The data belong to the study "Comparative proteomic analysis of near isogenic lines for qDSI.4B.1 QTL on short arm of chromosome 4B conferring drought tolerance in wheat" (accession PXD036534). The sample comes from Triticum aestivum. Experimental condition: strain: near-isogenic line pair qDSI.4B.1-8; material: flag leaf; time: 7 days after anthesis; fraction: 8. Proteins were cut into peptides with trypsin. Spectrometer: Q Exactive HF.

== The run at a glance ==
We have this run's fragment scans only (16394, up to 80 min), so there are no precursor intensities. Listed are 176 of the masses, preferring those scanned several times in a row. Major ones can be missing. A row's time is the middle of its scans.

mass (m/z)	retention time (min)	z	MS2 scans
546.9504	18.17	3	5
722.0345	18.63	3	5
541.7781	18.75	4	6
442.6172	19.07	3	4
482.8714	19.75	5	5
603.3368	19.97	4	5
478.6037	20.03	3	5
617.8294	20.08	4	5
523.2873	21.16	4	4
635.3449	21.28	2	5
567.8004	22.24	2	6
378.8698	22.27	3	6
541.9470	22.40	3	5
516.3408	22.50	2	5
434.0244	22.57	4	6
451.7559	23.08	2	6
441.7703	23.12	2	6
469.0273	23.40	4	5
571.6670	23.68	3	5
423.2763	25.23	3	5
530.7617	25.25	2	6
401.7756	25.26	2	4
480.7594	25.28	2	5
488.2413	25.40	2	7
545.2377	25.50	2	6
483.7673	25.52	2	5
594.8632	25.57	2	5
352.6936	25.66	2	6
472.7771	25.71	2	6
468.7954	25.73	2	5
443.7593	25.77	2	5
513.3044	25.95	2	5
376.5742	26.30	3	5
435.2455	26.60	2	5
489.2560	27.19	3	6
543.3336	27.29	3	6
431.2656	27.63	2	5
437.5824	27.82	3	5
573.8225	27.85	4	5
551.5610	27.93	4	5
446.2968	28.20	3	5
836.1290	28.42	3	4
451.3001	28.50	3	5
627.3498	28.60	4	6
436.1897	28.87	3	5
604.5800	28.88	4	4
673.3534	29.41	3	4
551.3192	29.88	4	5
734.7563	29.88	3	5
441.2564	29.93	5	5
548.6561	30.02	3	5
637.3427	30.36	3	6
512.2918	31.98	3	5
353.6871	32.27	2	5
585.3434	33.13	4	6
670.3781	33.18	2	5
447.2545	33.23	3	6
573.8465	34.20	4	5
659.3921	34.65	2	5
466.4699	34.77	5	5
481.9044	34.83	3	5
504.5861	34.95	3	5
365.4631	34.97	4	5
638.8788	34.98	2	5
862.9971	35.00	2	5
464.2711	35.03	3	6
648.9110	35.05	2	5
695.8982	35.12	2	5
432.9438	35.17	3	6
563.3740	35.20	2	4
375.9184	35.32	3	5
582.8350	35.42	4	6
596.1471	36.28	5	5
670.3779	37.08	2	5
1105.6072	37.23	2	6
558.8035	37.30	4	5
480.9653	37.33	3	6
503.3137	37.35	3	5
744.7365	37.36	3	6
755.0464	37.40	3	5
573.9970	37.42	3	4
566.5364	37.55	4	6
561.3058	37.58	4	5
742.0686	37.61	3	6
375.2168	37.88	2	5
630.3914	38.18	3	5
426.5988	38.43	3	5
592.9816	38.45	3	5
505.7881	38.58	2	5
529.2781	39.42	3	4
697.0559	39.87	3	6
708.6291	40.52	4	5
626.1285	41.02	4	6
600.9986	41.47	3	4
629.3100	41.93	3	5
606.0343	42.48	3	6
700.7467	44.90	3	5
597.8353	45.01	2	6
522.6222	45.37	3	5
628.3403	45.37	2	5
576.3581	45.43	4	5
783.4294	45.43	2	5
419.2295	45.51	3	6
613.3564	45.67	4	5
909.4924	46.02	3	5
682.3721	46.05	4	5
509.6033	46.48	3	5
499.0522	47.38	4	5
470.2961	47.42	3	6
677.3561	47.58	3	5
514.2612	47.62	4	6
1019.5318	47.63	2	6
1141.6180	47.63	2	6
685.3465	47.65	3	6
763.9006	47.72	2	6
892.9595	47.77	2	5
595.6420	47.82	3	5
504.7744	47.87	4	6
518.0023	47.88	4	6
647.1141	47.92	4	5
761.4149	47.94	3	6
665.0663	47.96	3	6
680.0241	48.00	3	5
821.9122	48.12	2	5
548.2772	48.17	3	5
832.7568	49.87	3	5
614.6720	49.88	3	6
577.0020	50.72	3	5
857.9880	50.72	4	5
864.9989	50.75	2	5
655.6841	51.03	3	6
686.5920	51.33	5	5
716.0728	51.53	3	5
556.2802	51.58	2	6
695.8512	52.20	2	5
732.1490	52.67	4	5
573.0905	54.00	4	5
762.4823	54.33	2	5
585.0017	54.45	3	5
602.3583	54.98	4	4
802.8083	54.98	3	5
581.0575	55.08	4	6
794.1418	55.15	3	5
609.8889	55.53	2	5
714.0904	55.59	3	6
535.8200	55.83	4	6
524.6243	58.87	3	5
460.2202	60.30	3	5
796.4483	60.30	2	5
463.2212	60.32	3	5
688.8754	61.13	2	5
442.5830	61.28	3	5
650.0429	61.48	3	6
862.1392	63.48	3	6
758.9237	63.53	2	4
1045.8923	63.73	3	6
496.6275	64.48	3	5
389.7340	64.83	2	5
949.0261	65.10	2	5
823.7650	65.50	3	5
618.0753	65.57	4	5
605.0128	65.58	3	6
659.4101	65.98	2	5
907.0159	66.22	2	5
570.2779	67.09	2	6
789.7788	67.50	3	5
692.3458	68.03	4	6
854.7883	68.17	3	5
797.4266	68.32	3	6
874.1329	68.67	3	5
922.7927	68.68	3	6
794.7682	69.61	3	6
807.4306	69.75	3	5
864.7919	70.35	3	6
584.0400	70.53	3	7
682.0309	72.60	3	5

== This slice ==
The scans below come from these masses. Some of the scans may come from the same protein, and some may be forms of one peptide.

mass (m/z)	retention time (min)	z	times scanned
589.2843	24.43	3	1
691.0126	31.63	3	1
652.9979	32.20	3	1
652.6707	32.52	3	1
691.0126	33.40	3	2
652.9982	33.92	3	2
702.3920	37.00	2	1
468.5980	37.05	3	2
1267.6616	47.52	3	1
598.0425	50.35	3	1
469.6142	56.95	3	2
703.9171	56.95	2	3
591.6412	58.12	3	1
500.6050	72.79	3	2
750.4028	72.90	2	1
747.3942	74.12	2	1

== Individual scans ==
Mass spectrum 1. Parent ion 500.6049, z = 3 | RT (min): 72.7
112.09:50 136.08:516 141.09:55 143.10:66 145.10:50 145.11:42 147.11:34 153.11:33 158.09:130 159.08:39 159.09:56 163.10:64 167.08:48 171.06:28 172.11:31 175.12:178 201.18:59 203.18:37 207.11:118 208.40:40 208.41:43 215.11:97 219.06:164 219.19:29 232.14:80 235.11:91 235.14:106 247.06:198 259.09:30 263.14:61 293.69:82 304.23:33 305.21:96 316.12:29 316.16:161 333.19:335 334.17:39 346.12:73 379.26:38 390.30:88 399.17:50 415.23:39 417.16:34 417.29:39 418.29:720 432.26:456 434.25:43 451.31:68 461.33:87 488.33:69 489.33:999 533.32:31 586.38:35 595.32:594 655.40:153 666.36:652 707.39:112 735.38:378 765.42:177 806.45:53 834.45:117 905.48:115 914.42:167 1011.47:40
Candidate: [iTRAQ8plex]-LAPC[Methylthio]VAYVTGR (0.99)
Source protein: Probable non-specific lipid-transfer protein 3 (LTP3, Q84N29)
Fragment assignments: 489.33 b2, 418.29 b1, 666.36 y6, 595.32 y5, 136.08 imm. Y, 432.26 y4, 735.38 b4, 333.19 y3, 247.06 int PC[Methylthio], 175.12 y1, 765.42 y7, 914.42 y8, 219.06 int PC[Methylthio]-28, 316.16 y3-17, 158.09 y1-17, 207.11 int AY-28, 834.45 b5, 905.48 b6, 707.39 a4, 235.14 int YV-28, 215.11 y2-17, 235.11 int AY, 390.30 a1, 461.33 a2, 232.14 y2, 346.12 int PC[Methylthio]V, 263.14 int YV, 806.45 a5, 112.09 imm. R-17, 1011.47 y9, 159.08 int TG, 334.17 int VAY, 415.23 y4-17, 586.38 b3, 417.16 int APC[Methylthio]V

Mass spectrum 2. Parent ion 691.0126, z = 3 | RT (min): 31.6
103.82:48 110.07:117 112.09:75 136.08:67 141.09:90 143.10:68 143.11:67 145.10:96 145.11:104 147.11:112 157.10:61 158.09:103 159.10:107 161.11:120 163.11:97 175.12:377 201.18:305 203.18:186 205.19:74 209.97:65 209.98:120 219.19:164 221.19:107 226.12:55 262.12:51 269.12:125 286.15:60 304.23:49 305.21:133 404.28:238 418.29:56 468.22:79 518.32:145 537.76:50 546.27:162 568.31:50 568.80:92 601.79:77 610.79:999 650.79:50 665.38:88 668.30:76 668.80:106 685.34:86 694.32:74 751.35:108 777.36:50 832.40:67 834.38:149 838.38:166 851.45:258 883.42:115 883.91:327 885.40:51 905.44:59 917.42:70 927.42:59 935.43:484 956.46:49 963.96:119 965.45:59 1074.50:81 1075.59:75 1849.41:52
Candidate: [iTRAQ8plex]-VNFAN[Deamidated]ERPSGGGGGGFSR (0.99)
Source protein: RRM domain-containing protein (LOC123071960, A0A9R1FPI6)
Fragment assignments: 610.79 y13^2+, 935.43 y11, 175.12 y1, 851.45 b5, 404.28 b1, 838.38 y10, 546.27 y12^2+, 834.38 y17^2+, 518.32 b2, 305.21 tag ion, 751.35 y9, 668.80 y14^2+ isotope, 158.09 y1-17, 568.80 b7^2+, 665.38 b3, 685.34 p-17^3+, 1074.50 y12-17, 468.22 y11^2+, 601.79 y13-18^2+, 668.30 y14^2+, 112.09 imm. R-17, 694.32 y8, 917.42 y11-18, 286.15 int ER, 905.44 b16^2+, 262.12 int NF, 537.76 y12-17^2+, 777.36 y16^2+

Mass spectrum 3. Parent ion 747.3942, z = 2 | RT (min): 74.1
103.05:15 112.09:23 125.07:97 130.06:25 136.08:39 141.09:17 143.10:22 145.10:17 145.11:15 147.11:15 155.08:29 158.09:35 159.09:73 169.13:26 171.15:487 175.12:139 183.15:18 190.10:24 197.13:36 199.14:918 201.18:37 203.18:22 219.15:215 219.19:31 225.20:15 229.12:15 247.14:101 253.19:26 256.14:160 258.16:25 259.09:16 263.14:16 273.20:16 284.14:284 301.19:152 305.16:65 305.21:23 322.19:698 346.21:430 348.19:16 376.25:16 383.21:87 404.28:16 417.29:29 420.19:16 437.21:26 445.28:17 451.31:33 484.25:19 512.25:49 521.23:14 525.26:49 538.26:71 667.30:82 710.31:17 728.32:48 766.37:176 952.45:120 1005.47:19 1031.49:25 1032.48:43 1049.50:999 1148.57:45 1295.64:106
Candidate: none found

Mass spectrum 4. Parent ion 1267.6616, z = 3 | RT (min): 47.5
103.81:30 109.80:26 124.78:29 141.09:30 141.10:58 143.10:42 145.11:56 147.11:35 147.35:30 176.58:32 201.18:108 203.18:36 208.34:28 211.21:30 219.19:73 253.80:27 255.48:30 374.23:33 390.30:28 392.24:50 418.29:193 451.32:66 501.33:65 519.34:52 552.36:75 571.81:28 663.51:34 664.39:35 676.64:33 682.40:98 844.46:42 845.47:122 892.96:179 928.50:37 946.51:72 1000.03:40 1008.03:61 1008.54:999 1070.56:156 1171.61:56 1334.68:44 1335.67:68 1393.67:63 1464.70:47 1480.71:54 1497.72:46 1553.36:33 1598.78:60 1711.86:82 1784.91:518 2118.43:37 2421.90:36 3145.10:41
Candidate: [iTRAQ8plex]-LFNRWTFEDVQVSDISLNDYLAVTSMK[iTRAQ8plex] with an M+1 precursor (0.35)
Fragment assignments: 418.29 b1, 451.32 y1, 928.50 y14-18^2+, 390.30 a1

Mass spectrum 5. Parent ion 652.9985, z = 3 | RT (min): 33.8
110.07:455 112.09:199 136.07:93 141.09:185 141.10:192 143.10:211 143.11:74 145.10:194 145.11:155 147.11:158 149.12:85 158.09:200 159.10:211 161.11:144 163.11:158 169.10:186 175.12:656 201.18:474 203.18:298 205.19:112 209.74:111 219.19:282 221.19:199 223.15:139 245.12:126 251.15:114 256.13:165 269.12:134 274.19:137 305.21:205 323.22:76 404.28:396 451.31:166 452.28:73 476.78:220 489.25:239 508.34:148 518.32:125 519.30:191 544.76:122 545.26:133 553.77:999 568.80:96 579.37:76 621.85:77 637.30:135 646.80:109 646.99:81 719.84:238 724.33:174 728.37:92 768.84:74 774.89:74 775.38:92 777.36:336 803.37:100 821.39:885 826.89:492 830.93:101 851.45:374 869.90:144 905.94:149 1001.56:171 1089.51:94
Candidate: [iTRAQ8plex]-VNFAN[Deamidated]ERPSGGGGFSR (0.98)
Source protein: a variant or close relative of RRM domain-containing protein (LOC123071960, A0A9R1FPI6)
Fragment assignments: 553.77 y11^2+, 821.39 y9, 175.12 y1, 404.28 b1, 851.45 b5, 777.36 y15^2+, 489.25 y10^2+, 158.09 y1-17, 112.09 imm. R-17, 724.33 y8, 637.30 y7, 545.26 y11-18^2+ isotope, 245.12 y2-17, 518.32 b2, 544.76 y11-18^2+, 646.80 y13^2+, 803.37 y9-18, 568.80 b7^2+, 1089.51 y11-17, 775.38 b13^2+ isotope, 646.99 p-18^3+, 774.89 b13^2+, 768.84 y15-17^2+

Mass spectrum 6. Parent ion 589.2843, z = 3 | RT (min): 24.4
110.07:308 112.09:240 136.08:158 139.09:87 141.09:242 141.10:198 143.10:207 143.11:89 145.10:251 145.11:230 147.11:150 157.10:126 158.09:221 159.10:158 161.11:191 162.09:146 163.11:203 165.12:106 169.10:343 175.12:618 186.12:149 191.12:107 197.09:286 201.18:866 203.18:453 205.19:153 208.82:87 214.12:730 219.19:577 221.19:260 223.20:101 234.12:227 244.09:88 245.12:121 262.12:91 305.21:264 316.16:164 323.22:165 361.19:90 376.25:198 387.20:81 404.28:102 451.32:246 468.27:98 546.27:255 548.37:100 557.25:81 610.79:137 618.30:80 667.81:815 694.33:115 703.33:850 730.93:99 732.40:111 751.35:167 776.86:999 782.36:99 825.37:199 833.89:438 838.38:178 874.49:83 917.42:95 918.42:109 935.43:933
Against scan 2, this peptide measures about 305.18 Da lighter. Recurring here: that scan's y1, y8, y9, y10, y11 and y13^2+. Shifted by that mass: that scan's b5 to 546.27.
Candidate: VNFANERPSGGGGGGFSR (0.99)
Source protein: RRM domain-containing protein (LOC123071960, A0A9R1FPI6)
Fragment assignments: 776.86 y16^2+, 935.43 y11, 703.33 y15^2+, 667.81 y14^2+, 214.12 b2, 175.12 y1, 833.89 y17^2+, 197.09 b2-17, 546.27 b5, 112.09 imm. R-17, 234.12 int NF-28, 158.09 y1-17, 825.37 y17-17^2+, 838.38 y10, 751.35 y9, 186.12 a2, 610.79 y13^2+, 245.12 y2-17, 694.33 y8, 917.42 y11-18, 262.12 int NF, 361.19 b3, 244.09 int NE

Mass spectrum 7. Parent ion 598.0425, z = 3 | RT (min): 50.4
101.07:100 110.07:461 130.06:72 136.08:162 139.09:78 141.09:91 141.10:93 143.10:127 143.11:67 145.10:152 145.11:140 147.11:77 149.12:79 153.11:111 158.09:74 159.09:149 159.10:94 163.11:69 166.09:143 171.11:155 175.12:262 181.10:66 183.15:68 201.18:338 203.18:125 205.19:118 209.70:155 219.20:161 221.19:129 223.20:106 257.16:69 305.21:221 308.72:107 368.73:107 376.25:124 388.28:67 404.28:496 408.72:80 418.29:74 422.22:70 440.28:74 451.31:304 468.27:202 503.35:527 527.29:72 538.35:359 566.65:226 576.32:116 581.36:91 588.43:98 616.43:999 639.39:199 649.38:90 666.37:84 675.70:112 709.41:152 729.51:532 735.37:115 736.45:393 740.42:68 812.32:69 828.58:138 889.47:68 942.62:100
Candidate: [iTRAQ8plex]-VVLIVNNPTSK[iTRAQ8plex] (0.99)
Source protein: CRAL-TRIO domain-containing protein (CFC21_007516, A0A9R1DEE9)
Fragment assignments: 616.43 b3, 729.51 b4, 503.35 b2, 404.28 b1, 736.45 y4, 538.35 y2, 451.31 y1, 305.21 tag ion, 639.39 y3, 828.58 b5, 368.73 y4^2+, 942.62 b6, 588.43 a3

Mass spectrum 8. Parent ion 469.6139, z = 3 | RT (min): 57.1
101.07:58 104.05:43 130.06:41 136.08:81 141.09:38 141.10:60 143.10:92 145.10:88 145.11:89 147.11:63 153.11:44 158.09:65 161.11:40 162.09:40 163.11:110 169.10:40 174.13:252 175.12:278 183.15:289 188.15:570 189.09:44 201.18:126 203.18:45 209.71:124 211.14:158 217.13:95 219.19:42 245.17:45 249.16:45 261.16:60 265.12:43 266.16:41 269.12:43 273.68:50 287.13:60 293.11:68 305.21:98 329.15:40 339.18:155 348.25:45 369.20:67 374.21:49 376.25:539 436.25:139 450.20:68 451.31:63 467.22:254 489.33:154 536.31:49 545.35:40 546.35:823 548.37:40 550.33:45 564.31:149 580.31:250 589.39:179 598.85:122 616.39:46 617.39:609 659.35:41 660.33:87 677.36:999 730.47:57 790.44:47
Candidate: [iTRAQ8plex]-ALGALPLYER (0.99)
Source protein: Cytochrome b-c1 complex subunit 7 (CFC21_068359, A0A9R1KPK8)
Fragment assignments: 677.36 y5, 546.35 b3, 617.39 b4, 376.25 b1, 183.15 int LP-28, 175.12 y1, 467.22 y3, 580.31 y4, 589.39 a4, 211.14 int LP, 339.18 y5^2+, 489.33 b2, 305.21 tag ion, 660.33 y5-17, 136.08 imm. Y, 293.11 int YE, 450.20 y3-17, 158.09 y1-17, 287.13 y2-17, 730.47 b5, 374.21 int PLY, 790.44 y6, 348.25 a1, 265.12 int YE-28, 659.35 y5-18

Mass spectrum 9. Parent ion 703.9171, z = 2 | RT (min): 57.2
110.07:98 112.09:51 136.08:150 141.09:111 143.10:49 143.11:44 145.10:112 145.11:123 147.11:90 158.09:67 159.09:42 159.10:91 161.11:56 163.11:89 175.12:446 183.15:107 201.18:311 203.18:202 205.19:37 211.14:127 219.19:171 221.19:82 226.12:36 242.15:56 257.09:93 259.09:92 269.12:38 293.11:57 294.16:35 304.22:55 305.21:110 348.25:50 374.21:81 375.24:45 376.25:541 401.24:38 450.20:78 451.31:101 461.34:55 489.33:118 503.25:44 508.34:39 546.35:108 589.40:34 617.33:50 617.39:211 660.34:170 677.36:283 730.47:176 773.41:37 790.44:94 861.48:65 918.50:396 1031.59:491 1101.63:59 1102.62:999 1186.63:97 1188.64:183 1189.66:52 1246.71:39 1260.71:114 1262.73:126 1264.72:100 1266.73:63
Same neutral mass as scan 8, at another charge and at about the same time. Shared peaks include that scan's b1, b2, b3, b4, b5, y1, y5 and y6.
Candidate: [iTRAQ8plex]-ALGALPLYER (0.99)
Source protein: Cytochrome b-c1 complex subunit 7 (CFC21_068359, A0A9R1KPK8)
Fragment assignments: 376.25 b1, 1031.59 y9, 175.12 y1, 918.50 y8, 677.36 y5, 617.39 b4, 730.47 b5, 660.34 y5-17, 136.08 imm. Y, 211.14 int LP, 489.33 b2, 546.35 b3, 183.15 int LP-28, 790.44 y6, 374.21 int PLY, 450.20 y3-17, 158.09 y1-17, 861.48 y7, 293.11 int YE, 242.15 int LGA, 461.34 a2, 112.09 imm. R-17, 348.25 a1, 503.25 int PLYE, 773.41 y6-17, 589.40 a4

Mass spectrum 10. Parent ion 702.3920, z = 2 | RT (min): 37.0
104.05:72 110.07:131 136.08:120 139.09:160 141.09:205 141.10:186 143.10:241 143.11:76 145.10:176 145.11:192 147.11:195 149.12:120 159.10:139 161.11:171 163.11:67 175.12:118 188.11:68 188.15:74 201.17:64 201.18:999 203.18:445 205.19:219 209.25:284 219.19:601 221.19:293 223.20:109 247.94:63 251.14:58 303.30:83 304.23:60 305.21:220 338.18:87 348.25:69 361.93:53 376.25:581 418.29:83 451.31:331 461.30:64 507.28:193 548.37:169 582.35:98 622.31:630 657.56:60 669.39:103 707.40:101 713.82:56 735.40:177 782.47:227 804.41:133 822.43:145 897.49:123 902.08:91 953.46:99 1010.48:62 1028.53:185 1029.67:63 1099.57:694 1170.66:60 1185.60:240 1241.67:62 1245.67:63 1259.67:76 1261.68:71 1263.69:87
Candidate: [iTRAQ8plex]-AMDLSMK[iTRAQ8plex] (0.99)
Source protein: Cytochrome b-c1 complex subunit 7 (CFC21_068359, A0A9R1KPK8)
Fragment assignments: 622.31 b3, 376.25 b1, 451.31 y1, 782.47 y4, 305.21 tag ion, 507.28 b2, 1028.53 y6, 735.40 b4, 822.43 b5, 804.41 b5-18, 897.49 y5, 669.39 y3, 707.40 a4, 953.46 b6, 582.35 y2, 104.05 imm. M, 348.25 a1

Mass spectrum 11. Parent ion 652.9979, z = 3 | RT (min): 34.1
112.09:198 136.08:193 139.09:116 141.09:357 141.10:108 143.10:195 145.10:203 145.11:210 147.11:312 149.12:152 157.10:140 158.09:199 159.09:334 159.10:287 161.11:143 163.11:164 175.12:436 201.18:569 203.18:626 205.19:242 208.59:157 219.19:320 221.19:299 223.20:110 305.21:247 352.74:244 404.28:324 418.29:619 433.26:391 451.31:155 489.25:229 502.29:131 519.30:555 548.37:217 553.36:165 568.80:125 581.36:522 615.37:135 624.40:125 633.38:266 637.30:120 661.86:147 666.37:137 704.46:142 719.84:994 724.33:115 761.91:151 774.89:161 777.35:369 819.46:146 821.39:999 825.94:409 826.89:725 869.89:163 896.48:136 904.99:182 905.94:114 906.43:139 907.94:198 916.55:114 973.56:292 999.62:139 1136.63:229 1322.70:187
Same precursor as scan 5 and at about the same time. A modification may sit on another residue here, which would move the fragments between the two sites. Recurring here: scan 5's b7^2+, b13^2+, y1, y7, y8, y9, y10^2+ and y15^2+.
Candidate: [iTRAQ8plex]-VN[Deamidated]FANERPSGGGGFSR (0.99)
Source protein: a variant or close relative of RRM domain-containing protein (LOC123071960, A0A9R1FPI6)
Fragment assignments: 821.39 y9, 719.84 y14^2+, 519.30 b2, 175.12 y1, 777.35 y15^2+, 404.28 b1, 305.21 tag ion, 489.25 y10^2+, 158.09 y1-17, 112.09 imm. R-17, 774.89 b13^2+, 666.37 b3, 568.80 b7^2+, 637.30 y7, 724.33 y8

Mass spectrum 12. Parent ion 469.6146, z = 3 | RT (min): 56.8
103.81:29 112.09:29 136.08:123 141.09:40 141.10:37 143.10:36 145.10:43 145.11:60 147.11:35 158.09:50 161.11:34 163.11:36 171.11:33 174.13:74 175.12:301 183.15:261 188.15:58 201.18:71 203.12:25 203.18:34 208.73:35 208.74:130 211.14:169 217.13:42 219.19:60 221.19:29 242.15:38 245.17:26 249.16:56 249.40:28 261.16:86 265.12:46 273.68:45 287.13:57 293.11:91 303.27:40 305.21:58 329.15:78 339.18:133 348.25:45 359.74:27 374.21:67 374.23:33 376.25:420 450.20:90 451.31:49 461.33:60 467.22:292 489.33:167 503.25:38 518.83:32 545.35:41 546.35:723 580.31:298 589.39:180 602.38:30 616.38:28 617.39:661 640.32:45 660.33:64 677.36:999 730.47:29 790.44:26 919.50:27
Same precursor as scan 8 and at about the same time. Recurring here: scan 8's b4, b5, y1, y3, y4, y5, y5^2+ and y6.
Candidate: [iTRAQ8plex]-ALGALPLYER (0.99)
Source protein: Cytochrome b-c1 complex subunit 7 (CFC21_068359, A0A9R1KPK8)
Fragment assignments: 677.36 y5, 546.35 b3, 617.39 b4, 376.25 b1, 175.12 y1, 580.31 y4, 467.22 y3, 183.15 int LP-28, 589.39 a4, 211.14 int LP, 489.33 b2, 339.18 y5^2+, 136.08 imm. Y, 293.11 int YE, 450.20 y3-17, 374.21 int PLY, 660.33 y5-17, 461.33 a2, 305.21 tag ion, 287.13 y2-17, 158.09 y1-17, 265.12 int YE-28, 348.25 a1, 242.15 int LGA, 503.25 int PLYE, 171.11 int LG, 112.09 imm. R-17, 730.47 b5, 790.44 y6

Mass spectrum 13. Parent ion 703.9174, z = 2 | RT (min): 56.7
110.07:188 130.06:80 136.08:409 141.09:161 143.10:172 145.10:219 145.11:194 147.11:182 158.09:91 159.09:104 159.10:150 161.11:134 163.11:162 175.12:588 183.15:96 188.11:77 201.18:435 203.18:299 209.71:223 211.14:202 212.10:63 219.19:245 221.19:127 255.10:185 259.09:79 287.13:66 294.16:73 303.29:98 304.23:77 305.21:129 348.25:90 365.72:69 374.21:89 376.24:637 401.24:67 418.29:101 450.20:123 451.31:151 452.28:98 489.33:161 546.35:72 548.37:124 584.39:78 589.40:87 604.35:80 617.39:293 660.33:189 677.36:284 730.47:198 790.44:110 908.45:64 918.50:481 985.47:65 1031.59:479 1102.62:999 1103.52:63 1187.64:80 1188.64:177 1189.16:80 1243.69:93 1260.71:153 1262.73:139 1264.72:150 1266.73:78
Same neutral mass as scan 8, in a different charge state and at about the same time. Shared peaks include that scan's b1, b2, b3, b4, b5, y1, y5 and y6.
Candidate: [iTRAQ8plex]-ALGALPLYER (0.99)
Source protein: Cytochrome b-c1 complex subunit 7 (CFC21_068359, A0A9R1KPK8)
Fragment assignments: 376.24 b1, 175.12 y1, 918.50 y8, 1031.59 y9, 136.08 imm. Y, 617.39 b4, 677.36 y5, 730.47 b5, 660.33 y5-17, 489.33 b2, 450.20 y3-17, 790.44 y6, 158.09 y1-17, 348.25 a1, 374.21 int PLY, 589.40 a4, 546.35 b3, 287.13 y2-17

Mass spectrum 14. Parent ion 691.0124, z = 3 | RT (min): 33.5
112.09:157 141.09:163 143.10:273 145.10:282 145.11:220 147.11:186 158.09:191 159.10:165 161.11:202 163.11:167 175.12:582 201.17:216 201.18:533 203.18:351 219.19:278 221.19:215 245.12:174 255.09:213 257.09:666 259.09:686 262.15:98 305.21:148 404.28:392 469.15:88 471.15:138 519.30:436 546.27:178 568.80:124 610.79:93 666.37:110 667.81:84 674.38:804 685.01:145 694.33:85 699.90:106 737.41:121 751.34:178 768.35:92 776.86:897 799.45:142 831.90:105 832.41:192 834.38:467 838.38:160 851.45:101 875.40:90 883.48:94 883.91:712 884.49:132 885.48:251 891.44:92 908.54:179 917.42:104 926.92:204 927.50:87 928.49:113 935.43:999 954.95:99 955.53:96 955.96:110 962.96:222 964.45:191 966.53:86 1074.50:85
The same precursor as scan 2, but 2 min later. A modification may sit on another residue here, which would move the fragments between the two sites. The peaks in common include scan 2's y1, y8, y9, y10, y11, y12^2+, y13^2+ and y17^2+.
Candidate: [iTRAQ8plex]-VN[Deamidated]FANERPSGGGGGGFSR (0.99)
Source protein: RRM domain-containing protein (LOC123071960, A0A9R1FPI6)
Fragment assignments: 935.43 y11, 776.86 y16^2+, 175.12 y1, 834.38 y17^2+, 519.30 b2, 404.28 b1, 832.41 b15^2+ isotope, 158.09 y1-17, 546.27 y12^2+, 751.34 y9, 245.12 y2-17, 838.38 y10, 112.09 imm. R-17, 685.01 p-18^3+, 568.80 b7^2+, 737.41 b4, 666.37 b3, 831.90 b15^2+, 917.42 y11-18, 851.45 b5, 262.15 y2, 610.79 y13^2+, 768.35 y16-17^2+, 1074.50 y12-17, 694.33 y8, 667.81 y14^2+

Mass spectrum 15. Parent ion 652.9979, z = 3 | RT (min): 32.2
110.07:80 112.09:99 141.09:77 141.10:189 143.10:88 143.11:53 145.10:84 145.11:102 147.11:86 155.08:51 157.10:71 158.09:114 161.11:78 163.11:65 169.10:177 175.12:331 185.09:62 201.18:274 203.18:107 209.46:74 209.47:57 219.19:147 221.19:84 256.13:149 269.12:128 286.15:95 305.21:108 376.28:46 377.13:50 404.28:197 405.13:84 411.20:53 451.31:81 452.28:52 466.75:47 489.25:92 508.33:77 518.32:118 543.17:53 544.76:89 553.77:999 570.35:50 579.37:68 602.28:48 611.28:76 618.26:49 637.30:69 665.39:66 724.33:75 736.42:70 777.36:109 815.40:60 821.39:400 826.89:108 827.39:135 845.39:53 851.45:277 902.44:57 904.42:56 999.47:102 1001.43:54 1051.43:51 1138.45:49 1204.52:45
The same precursor as scan 11, but 2 min earlier. A modification may sit on another residue here, which would move the fragments between the two sites. Recurring here: that scan's b1, y1, y7, y8, y9, y10^2+ and y15^2+.
Candidate: [iTRAQ8plex]-VNFAN[Deamidated]ERPSGGGGFSR (0.99)
Source protein: a variant or close relative of RRM domain-containing protein (LOC123071960, A0A9R1FPI6)
Fragment assignments: 553.77 y11^2+, 821.39 y9, 175.12 y1, 851.45 b5, 404.28 b1, 518.32 b2, 158.09 y1-17, 777.36 y15^2+, 112.09 imm. R-17, 286.15 int ER, 489.25 y10^2+, 544.76 y11-18^2+, 611.28 y12^2+, 724.33 y8, 157.10 int PS-28, 736.42 b4, 637.30 y7, 665.39 b3, 185.09 int PS, 411.20 y9^2+, 602.28 y12-18^2+, 376.28 a1, 1204.52 y12-17

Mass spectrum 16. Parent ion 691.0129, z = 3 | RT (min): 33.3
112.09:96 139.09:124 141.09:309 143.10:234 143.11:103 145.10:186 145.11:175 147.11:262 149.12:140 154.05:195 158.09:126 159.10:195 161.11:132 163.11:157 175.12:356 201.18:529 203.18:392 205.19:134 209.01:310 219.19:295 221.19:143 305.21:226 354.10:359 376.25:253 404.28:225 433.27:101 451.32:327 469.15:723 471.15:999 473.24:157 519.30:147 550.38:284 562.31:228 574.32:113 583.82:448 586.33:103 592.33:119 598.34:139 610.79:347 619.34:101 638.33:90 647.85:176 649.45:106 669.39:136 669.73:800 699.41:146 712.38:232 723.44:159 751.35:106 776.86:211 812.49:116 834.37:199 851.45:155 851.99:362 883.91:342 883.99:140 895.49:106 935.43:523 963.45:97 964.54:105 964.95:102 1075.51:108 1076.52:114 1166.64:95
The same precursor as scan 2, but 2 min later. A modification may sit on another residue here, which would move the fragments between the two sites. Shared peaks include scan 2's b1, b5, y1, y9, y11, y13^2+ and y17^2+.
Candidate: [iTRAQ8plex]-VN[Deamidated]FANERPSGGGGGGFSR (0.70)
Source protein: RRM domain-containing protein (LOC123071960, A0A9R1FPI6), if the peptide is right
Fragment assignments: 935.43 y11, 175.12 y1, 610.79 y13^2+, 404.28 b1, 776.86 y16^2+, 834.37 y17^2+, 851.45 b5, 519.30 b2, 158.09 y1-17, 751.35 y9, 963.45 b6-17, 112.09 imm. R-17

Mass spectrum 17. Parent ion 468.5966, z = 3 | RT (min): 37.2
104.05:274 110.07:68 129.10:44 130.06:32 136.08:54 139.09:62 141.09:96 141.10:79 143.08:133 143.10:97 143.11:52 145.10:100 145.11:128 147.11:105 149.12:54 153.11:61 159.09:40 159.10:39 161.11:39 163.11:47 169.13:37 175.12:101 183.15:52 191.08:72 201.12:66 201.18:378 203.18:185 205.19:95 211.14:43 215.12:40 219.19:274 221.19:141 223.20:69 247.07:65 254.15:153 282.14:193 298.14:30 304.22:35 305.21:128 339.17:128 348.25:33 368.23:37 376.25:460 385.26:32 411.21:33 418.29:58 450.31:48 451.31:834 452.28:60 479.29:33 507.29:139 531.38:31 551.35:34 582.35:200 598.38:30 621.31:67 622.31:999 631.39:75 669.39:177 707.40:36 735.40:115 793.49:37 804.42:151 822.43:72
Same neutral mass as scan 10, in a different charge state and at about the same time. The peaks in common include that scan's b1, b2, b3, b4, b5, y1, y2 and y3.
Candidate: [iTRAQ8plex]-AMDLSMK[iTRAQ8plex] (0.99)
Source protein: Cytochrome b-c1 complex subunit 7 (CFC21_068359, A0A9R1KPK8)
Fragment assignments: 622.31 b3, 451.31 y1, 376.25 b1, 104.05 imm. M, 582.35 y2, 669.39 y3, 804.42 b5-18, 507.29 b2, 305.21 tag ion, 735.40 b4, 822.43 b5, 201.12 int LS, 247.07 int MD, 707.40 a4, 479.29 a2, 348.25 a1

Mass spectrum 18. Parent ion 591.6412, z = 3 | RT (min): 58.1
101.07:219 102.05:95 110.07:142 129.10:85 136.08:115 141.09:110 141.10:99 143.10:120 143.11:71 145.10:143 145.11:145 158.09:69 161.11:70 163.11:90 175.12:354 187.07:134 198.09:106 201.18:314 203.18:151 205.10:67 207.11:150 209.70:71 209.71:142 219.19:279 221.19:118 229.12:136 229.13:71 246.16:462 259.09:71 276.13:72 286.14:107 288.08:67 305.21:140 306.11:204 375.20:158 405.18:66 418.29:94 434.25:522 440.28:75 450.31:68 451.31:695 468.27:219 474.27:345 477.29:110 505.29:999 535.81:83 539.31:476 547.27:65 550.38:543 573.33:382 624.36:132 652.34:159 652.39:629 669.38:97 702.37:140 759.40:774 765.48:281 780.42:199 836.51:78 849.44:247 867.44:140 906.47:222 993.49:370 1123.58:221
Candidate: [iTRAQ8plex]-EAFQSFGEVVEAR (0.99)
Source protein: RRM domain-containing protein (LOC123071960, A0A9R1FPI6)
Fragment assignments: 505.29 b2, 759.40 y7, 434.25 b1, 246.16 y2, 573.33 y5, 993.49 y9, 175.12 y1, 474.27 y4, 849.44 b5-18, 906.47 y8, 101.07 imm. Q, 780.42 b4, 375.20 y3, 702.37 y6, 867.44 b5, 305.21 tag ion, 229.12 int EV, 187.07 int GE, 624.36 a3, 477.29 a2, 286.14 int GEV, 102.05 imm. E, 276.13 int FQ, 229.13 y2-17, 158.09 y1-17, 205.10 int FG

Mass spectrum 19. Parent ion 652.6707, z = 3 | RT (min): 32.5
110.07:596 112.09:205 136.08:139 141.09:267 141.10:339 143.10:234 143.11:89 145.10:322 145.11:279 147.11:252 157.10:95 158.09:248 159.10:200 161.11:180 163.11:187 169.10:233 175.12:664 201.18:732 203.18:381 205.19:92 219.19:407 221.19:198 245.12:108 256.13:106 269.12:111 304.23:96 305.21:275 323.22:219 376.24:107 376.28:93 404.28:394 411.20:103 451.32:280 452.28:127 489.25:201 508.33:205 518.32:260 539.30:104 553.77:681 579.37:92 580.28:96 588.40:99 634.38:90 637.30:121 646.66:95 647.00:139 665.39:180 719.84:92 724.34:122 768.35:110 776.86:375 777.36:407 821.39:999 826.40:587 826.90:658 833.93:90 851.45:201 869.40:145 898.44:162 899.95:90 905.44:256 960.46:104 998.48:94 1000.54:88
Relative to scan 11, the neutral mass is about 0.98 Da lighter. The peaks in common include scan 11's b1, y1, y7, y8, y9, y10^2+ and y14^2+. Moved by the same mass, divided by the ion's charge: that scan's b2 to 518.32, b3 to 665.39, y15^2+ to 776.86.
Candidate: [iTRAQ8plex]-VNFANERPSGGGGFSR (0.99)
Source protein: a variant or close relative of RRM domain-containing protein (LOC123071960, A0A9R1FPI6)
Fragment assignments: 821.39 y9, 553.77 y11^2+, 175.12 y1, 777.36 y15^2+ isotope, 404.28 b1, 776.86 y15^2+, 518.32 b2, 158.09 y1-17, 112.09 imm. R-17, 489.25 y10^2+, 665.39 b3, 647.00 p-17^3+, 724.34 y8, 637.30 y7, 768.35 y15-17^2+, 245.12 y2-17, 960.46 y10-17, 411.20 y9^2+, 580.28 y6, 646.66 p-18^3+, 376.28 a1, 719.84 y14^2+

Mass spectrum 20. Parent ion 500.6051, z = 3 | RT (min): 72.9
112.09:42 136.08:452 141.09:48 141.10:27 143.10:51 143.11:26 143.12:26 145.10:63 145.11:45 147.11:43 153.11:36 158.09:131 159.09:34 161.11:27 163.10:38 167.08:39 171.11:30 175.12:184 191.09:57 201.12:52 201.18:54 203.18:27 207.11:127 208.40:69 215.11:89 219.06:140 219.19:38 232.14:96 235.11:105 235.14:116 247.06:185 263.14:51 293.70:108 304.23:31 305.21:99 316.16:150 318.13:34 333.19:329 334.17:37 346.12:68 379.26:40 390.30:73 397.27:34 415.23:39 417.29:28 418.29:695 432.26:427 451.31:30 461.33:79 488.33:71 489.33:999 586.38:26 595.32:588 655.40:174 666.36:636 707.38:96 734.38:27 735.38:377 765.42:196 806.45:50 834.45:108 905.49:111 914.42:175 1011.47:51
Same precursor as scan 1 and at about the same time. The peaks in common include that scan's y2, y3, y4, y5, y6, y7, y8 and y9.
Candidate: [iTRAQ8plex]-LAPC[Methylthio]VAYVTGR (0.99)
Source protein: Probable non-specific lipid-transfer protein 3 (LTP3, Q84N29)
Fragment assignments: 489.33 b2, 418.29 b1, 666.36 y6, 595.32 y5, 136.08 imm. Y, 432.26 y4, 735.38 b4, 333.19 y3, 765.42 y7, 247.06 int PC[Methylthio], 175.12 y1, 914.42 y8, 316.16 y3-17, 219.06 int PC[Methylthio]-28, 158.09 y1-17, 207.11 int AY-28, 235.14 int YV-28, 905.49 b6, 834.45 b5, 235.11 int AY, 305.21 tag ion, 707.38 a4, 232.14 y2, 215.11 y2-17, 461.33 a2, 390.30 a1, 346.12 int PC[Methylthio]V, 201.12 int VT, 1011.47 y9, 263.14 int YV, 806.45 a5, 112.09 imm. R-17, 415.23 y4-17, 334.17 int VAY, 171.11 int VA, 143.12 int VA-28, 586.38 b3

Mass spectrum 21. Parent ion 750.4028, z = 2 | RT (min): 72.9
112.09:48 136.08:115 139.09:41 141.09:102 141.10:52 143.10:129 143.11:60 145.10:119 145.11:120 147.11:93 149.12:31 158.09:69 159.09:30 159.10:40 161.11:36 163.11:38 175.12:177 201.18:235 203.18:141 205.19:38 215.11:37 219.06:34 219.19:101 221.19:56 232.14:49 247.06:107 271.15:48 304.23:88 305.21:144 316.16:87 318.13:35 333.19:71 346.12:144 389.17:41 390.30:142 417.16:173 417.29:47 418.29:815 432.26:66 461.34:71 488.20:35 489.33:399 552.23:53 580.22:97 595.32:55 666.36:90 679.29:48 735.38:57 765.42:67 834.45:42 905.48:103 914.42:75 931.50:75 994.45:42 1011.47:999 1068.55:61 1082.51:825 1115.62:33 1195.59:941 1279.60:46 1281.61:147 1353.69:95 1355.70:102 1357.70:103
Same neutral mass as scan 1, in a different charge state and at about the same time. Recurring here: that scan's y2, y3, y4, y5, y6, y7, y8 and y9.
Candidate: [iTRAQ8plex]-LAPC[Methylthio]VAYVTGR (0.99)
Source protein: Probable non-specific lipid-transfer protein 3 (LTP3, Q84N29)
Fragment assignments: 1011.47 y9, 1082.51 y10, 418.29 b1, 489.33 b2, 175.12 y1, 417.16 int APC[Methylthio]V, 305.21 tag ion, 346.12 int PC[Methylthio]V, 390.30 a1, 136.08 imm. Y, 247.06 int PC[Methylthio], 905.48 b6, 580.22 int PC[Methylthio]VAY, 666.36 y6, 316.16 y3-17, 914.42 y8, 461.34 a2, 333.19 y3, 158.09 y1-17, 765.42 y7, 432.26 y4, 1068.55 b7, 735.38 b4, 595.32 y5, 232.14 y2, 112.09 imm. R-17, 679.29 int PC[Methylthio]VAYV, 994.45 y9-17, 834.45 b5, 215.11 y2-17, 219.06 int PC[Methylthio]-28

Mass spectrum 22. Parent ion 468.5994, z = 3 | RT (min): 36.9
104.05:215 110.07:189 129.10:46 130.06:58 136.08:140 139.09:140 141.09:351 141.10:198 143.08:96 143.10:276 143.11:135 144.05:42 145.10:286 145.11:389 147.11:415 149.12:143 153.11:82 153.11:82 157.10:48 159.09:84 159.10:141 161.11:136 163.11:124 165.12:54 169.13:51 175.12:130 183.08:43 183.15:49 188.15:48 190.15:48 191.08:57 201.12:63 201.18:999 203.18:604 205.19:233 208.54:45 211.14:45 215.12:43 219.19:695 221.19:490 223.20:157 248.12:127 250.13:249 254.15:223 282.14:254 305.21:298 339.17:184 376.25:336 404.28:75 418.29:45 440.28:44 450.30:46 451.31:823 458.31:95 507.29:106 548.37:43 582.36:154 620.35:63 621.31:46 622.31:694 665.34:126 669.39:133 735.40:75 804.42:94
The same neutral mass as scan 10, in a different charge state and at about the same time. The peaks in common include scan 10's b1, b2, b3, b4, y1, y2 and y3.
Candidate: [iTRAQ8plex]-AMDLSMK[iTRAQ8plex] (0.99)
Source protein: Cytochrome b-c1 complex subunit 7 (CFC21_068359, A0A9R1KPK8)
Fragment assignments: 451.31 y1, 622.31 b3, 376.25 b1, 305.21 tag ion, 104.05 imm. M, 582.36 y2, 669.39 y3, 507.29 b2, 804.42 b5-18, 735.40 b4

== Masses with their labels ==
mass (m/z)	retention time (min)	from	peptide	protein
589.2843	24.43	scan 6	VNFANERPSGGGGGGFSR	RRM domain-containing protein (A0A9R1FPI6)
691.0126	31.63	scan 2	[iTRAQ8plex]-VNFAN[Deamidated]ERPSGGGGGGFSR	RRM domain-containing protein (A0A9R1FPI6)
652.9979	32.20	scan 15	[iTRAQ8plex]-VNFAN[Deamidated]ERPSGGGGFSR	a variant or close relative of RRM domain-containing protein (A0A9R1FPI6)
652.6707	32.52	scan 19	[iTRAQ8plex]-VNFANERPSGGGGFSR	a variant or close relative of RRM domain-containing protein (A0A9R1FPI6)
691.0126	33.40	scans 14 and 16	[iTRAQ8plex]-VN[Deamidated]FANERPSGGGGGGFSR	RRM domain-containing protein (A0A9R1FPI6)
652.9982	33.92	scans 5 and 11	[iTRAQ8plex]-VN[Deamidated]FANERPSGGGGFSR	a variant or close relative of RRM domain-containing protein (A0A9R1FPI6)
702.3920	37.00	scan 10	[iTRAQ8plex]-AMDLSMK[iTRAQ8plex]	Cytochrome b-c1 complex subunit 7 (A0A9R1KPK8)
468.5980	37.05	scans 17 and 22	[iTRAQ8plex]-AMDLSMK[iTRAQ8plex]	Cytochrome b-c1 complex subunit 7 (A0A9R1KPK8)
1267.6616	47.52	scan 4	[iTRAQ8plex]-LFNRWTFEDVQVSDISLNDYLAVTSMK[iTRAQ8plex] with an M+1 precursor (only a guess)	-
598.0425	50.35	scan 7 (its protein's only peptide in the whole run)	[iTRAQ8plex]-VVLIVNNPTSK[iTRAQ8plex]	CRAL-TRIO domain-containing protein (A0A9R1DEE9) (rests on one peptide)
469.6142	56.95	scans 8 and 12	[iTRAQ8plex]-ALGALPLYER	Cytochrome b-c1 complex subunit 7 (A0A9R1KPK8)
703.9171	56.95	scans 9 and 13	[iTRAQ8plex]-ALGALPLYER	Cytochrome b-c1 complex subunit 7 (A0A9R1KPK8)
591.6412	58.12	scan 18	[iTRAQ8plex]-EAFQSFGEVVEAR	RRM domain-containing protein (A0A9R1FPI6)
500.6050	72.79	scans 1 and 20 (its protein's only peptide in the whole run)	[iTRAQ8plex]-LAPC[Methylthio]VAYVTGR	LTP3 (rests on one peptide)
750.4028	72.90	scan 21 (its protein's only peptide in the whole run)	[iTRAQ8plex]-LAPC[Methylthio]VAYVTGR	LTP3 (rests on one peptide)
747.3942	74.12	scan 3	unknown	-

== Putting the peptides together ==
- Scans 2, 5, 6, 11, 14, 15, 18 and 19: 3 peptides of RRM domain-containing protein (LOC123071960, A0A9R1FPI6) or of its close relatives. Scan 16 may belong here too.
- Scans 8, 9, 10, 12, 13, 17 and 22: 2 peptides of Cytochrome b-c1 complex subunit 7 (CFC21_068359, A0A9R1KPK8). These scans cover residues 70-76 and 111-120 of its 123 residues.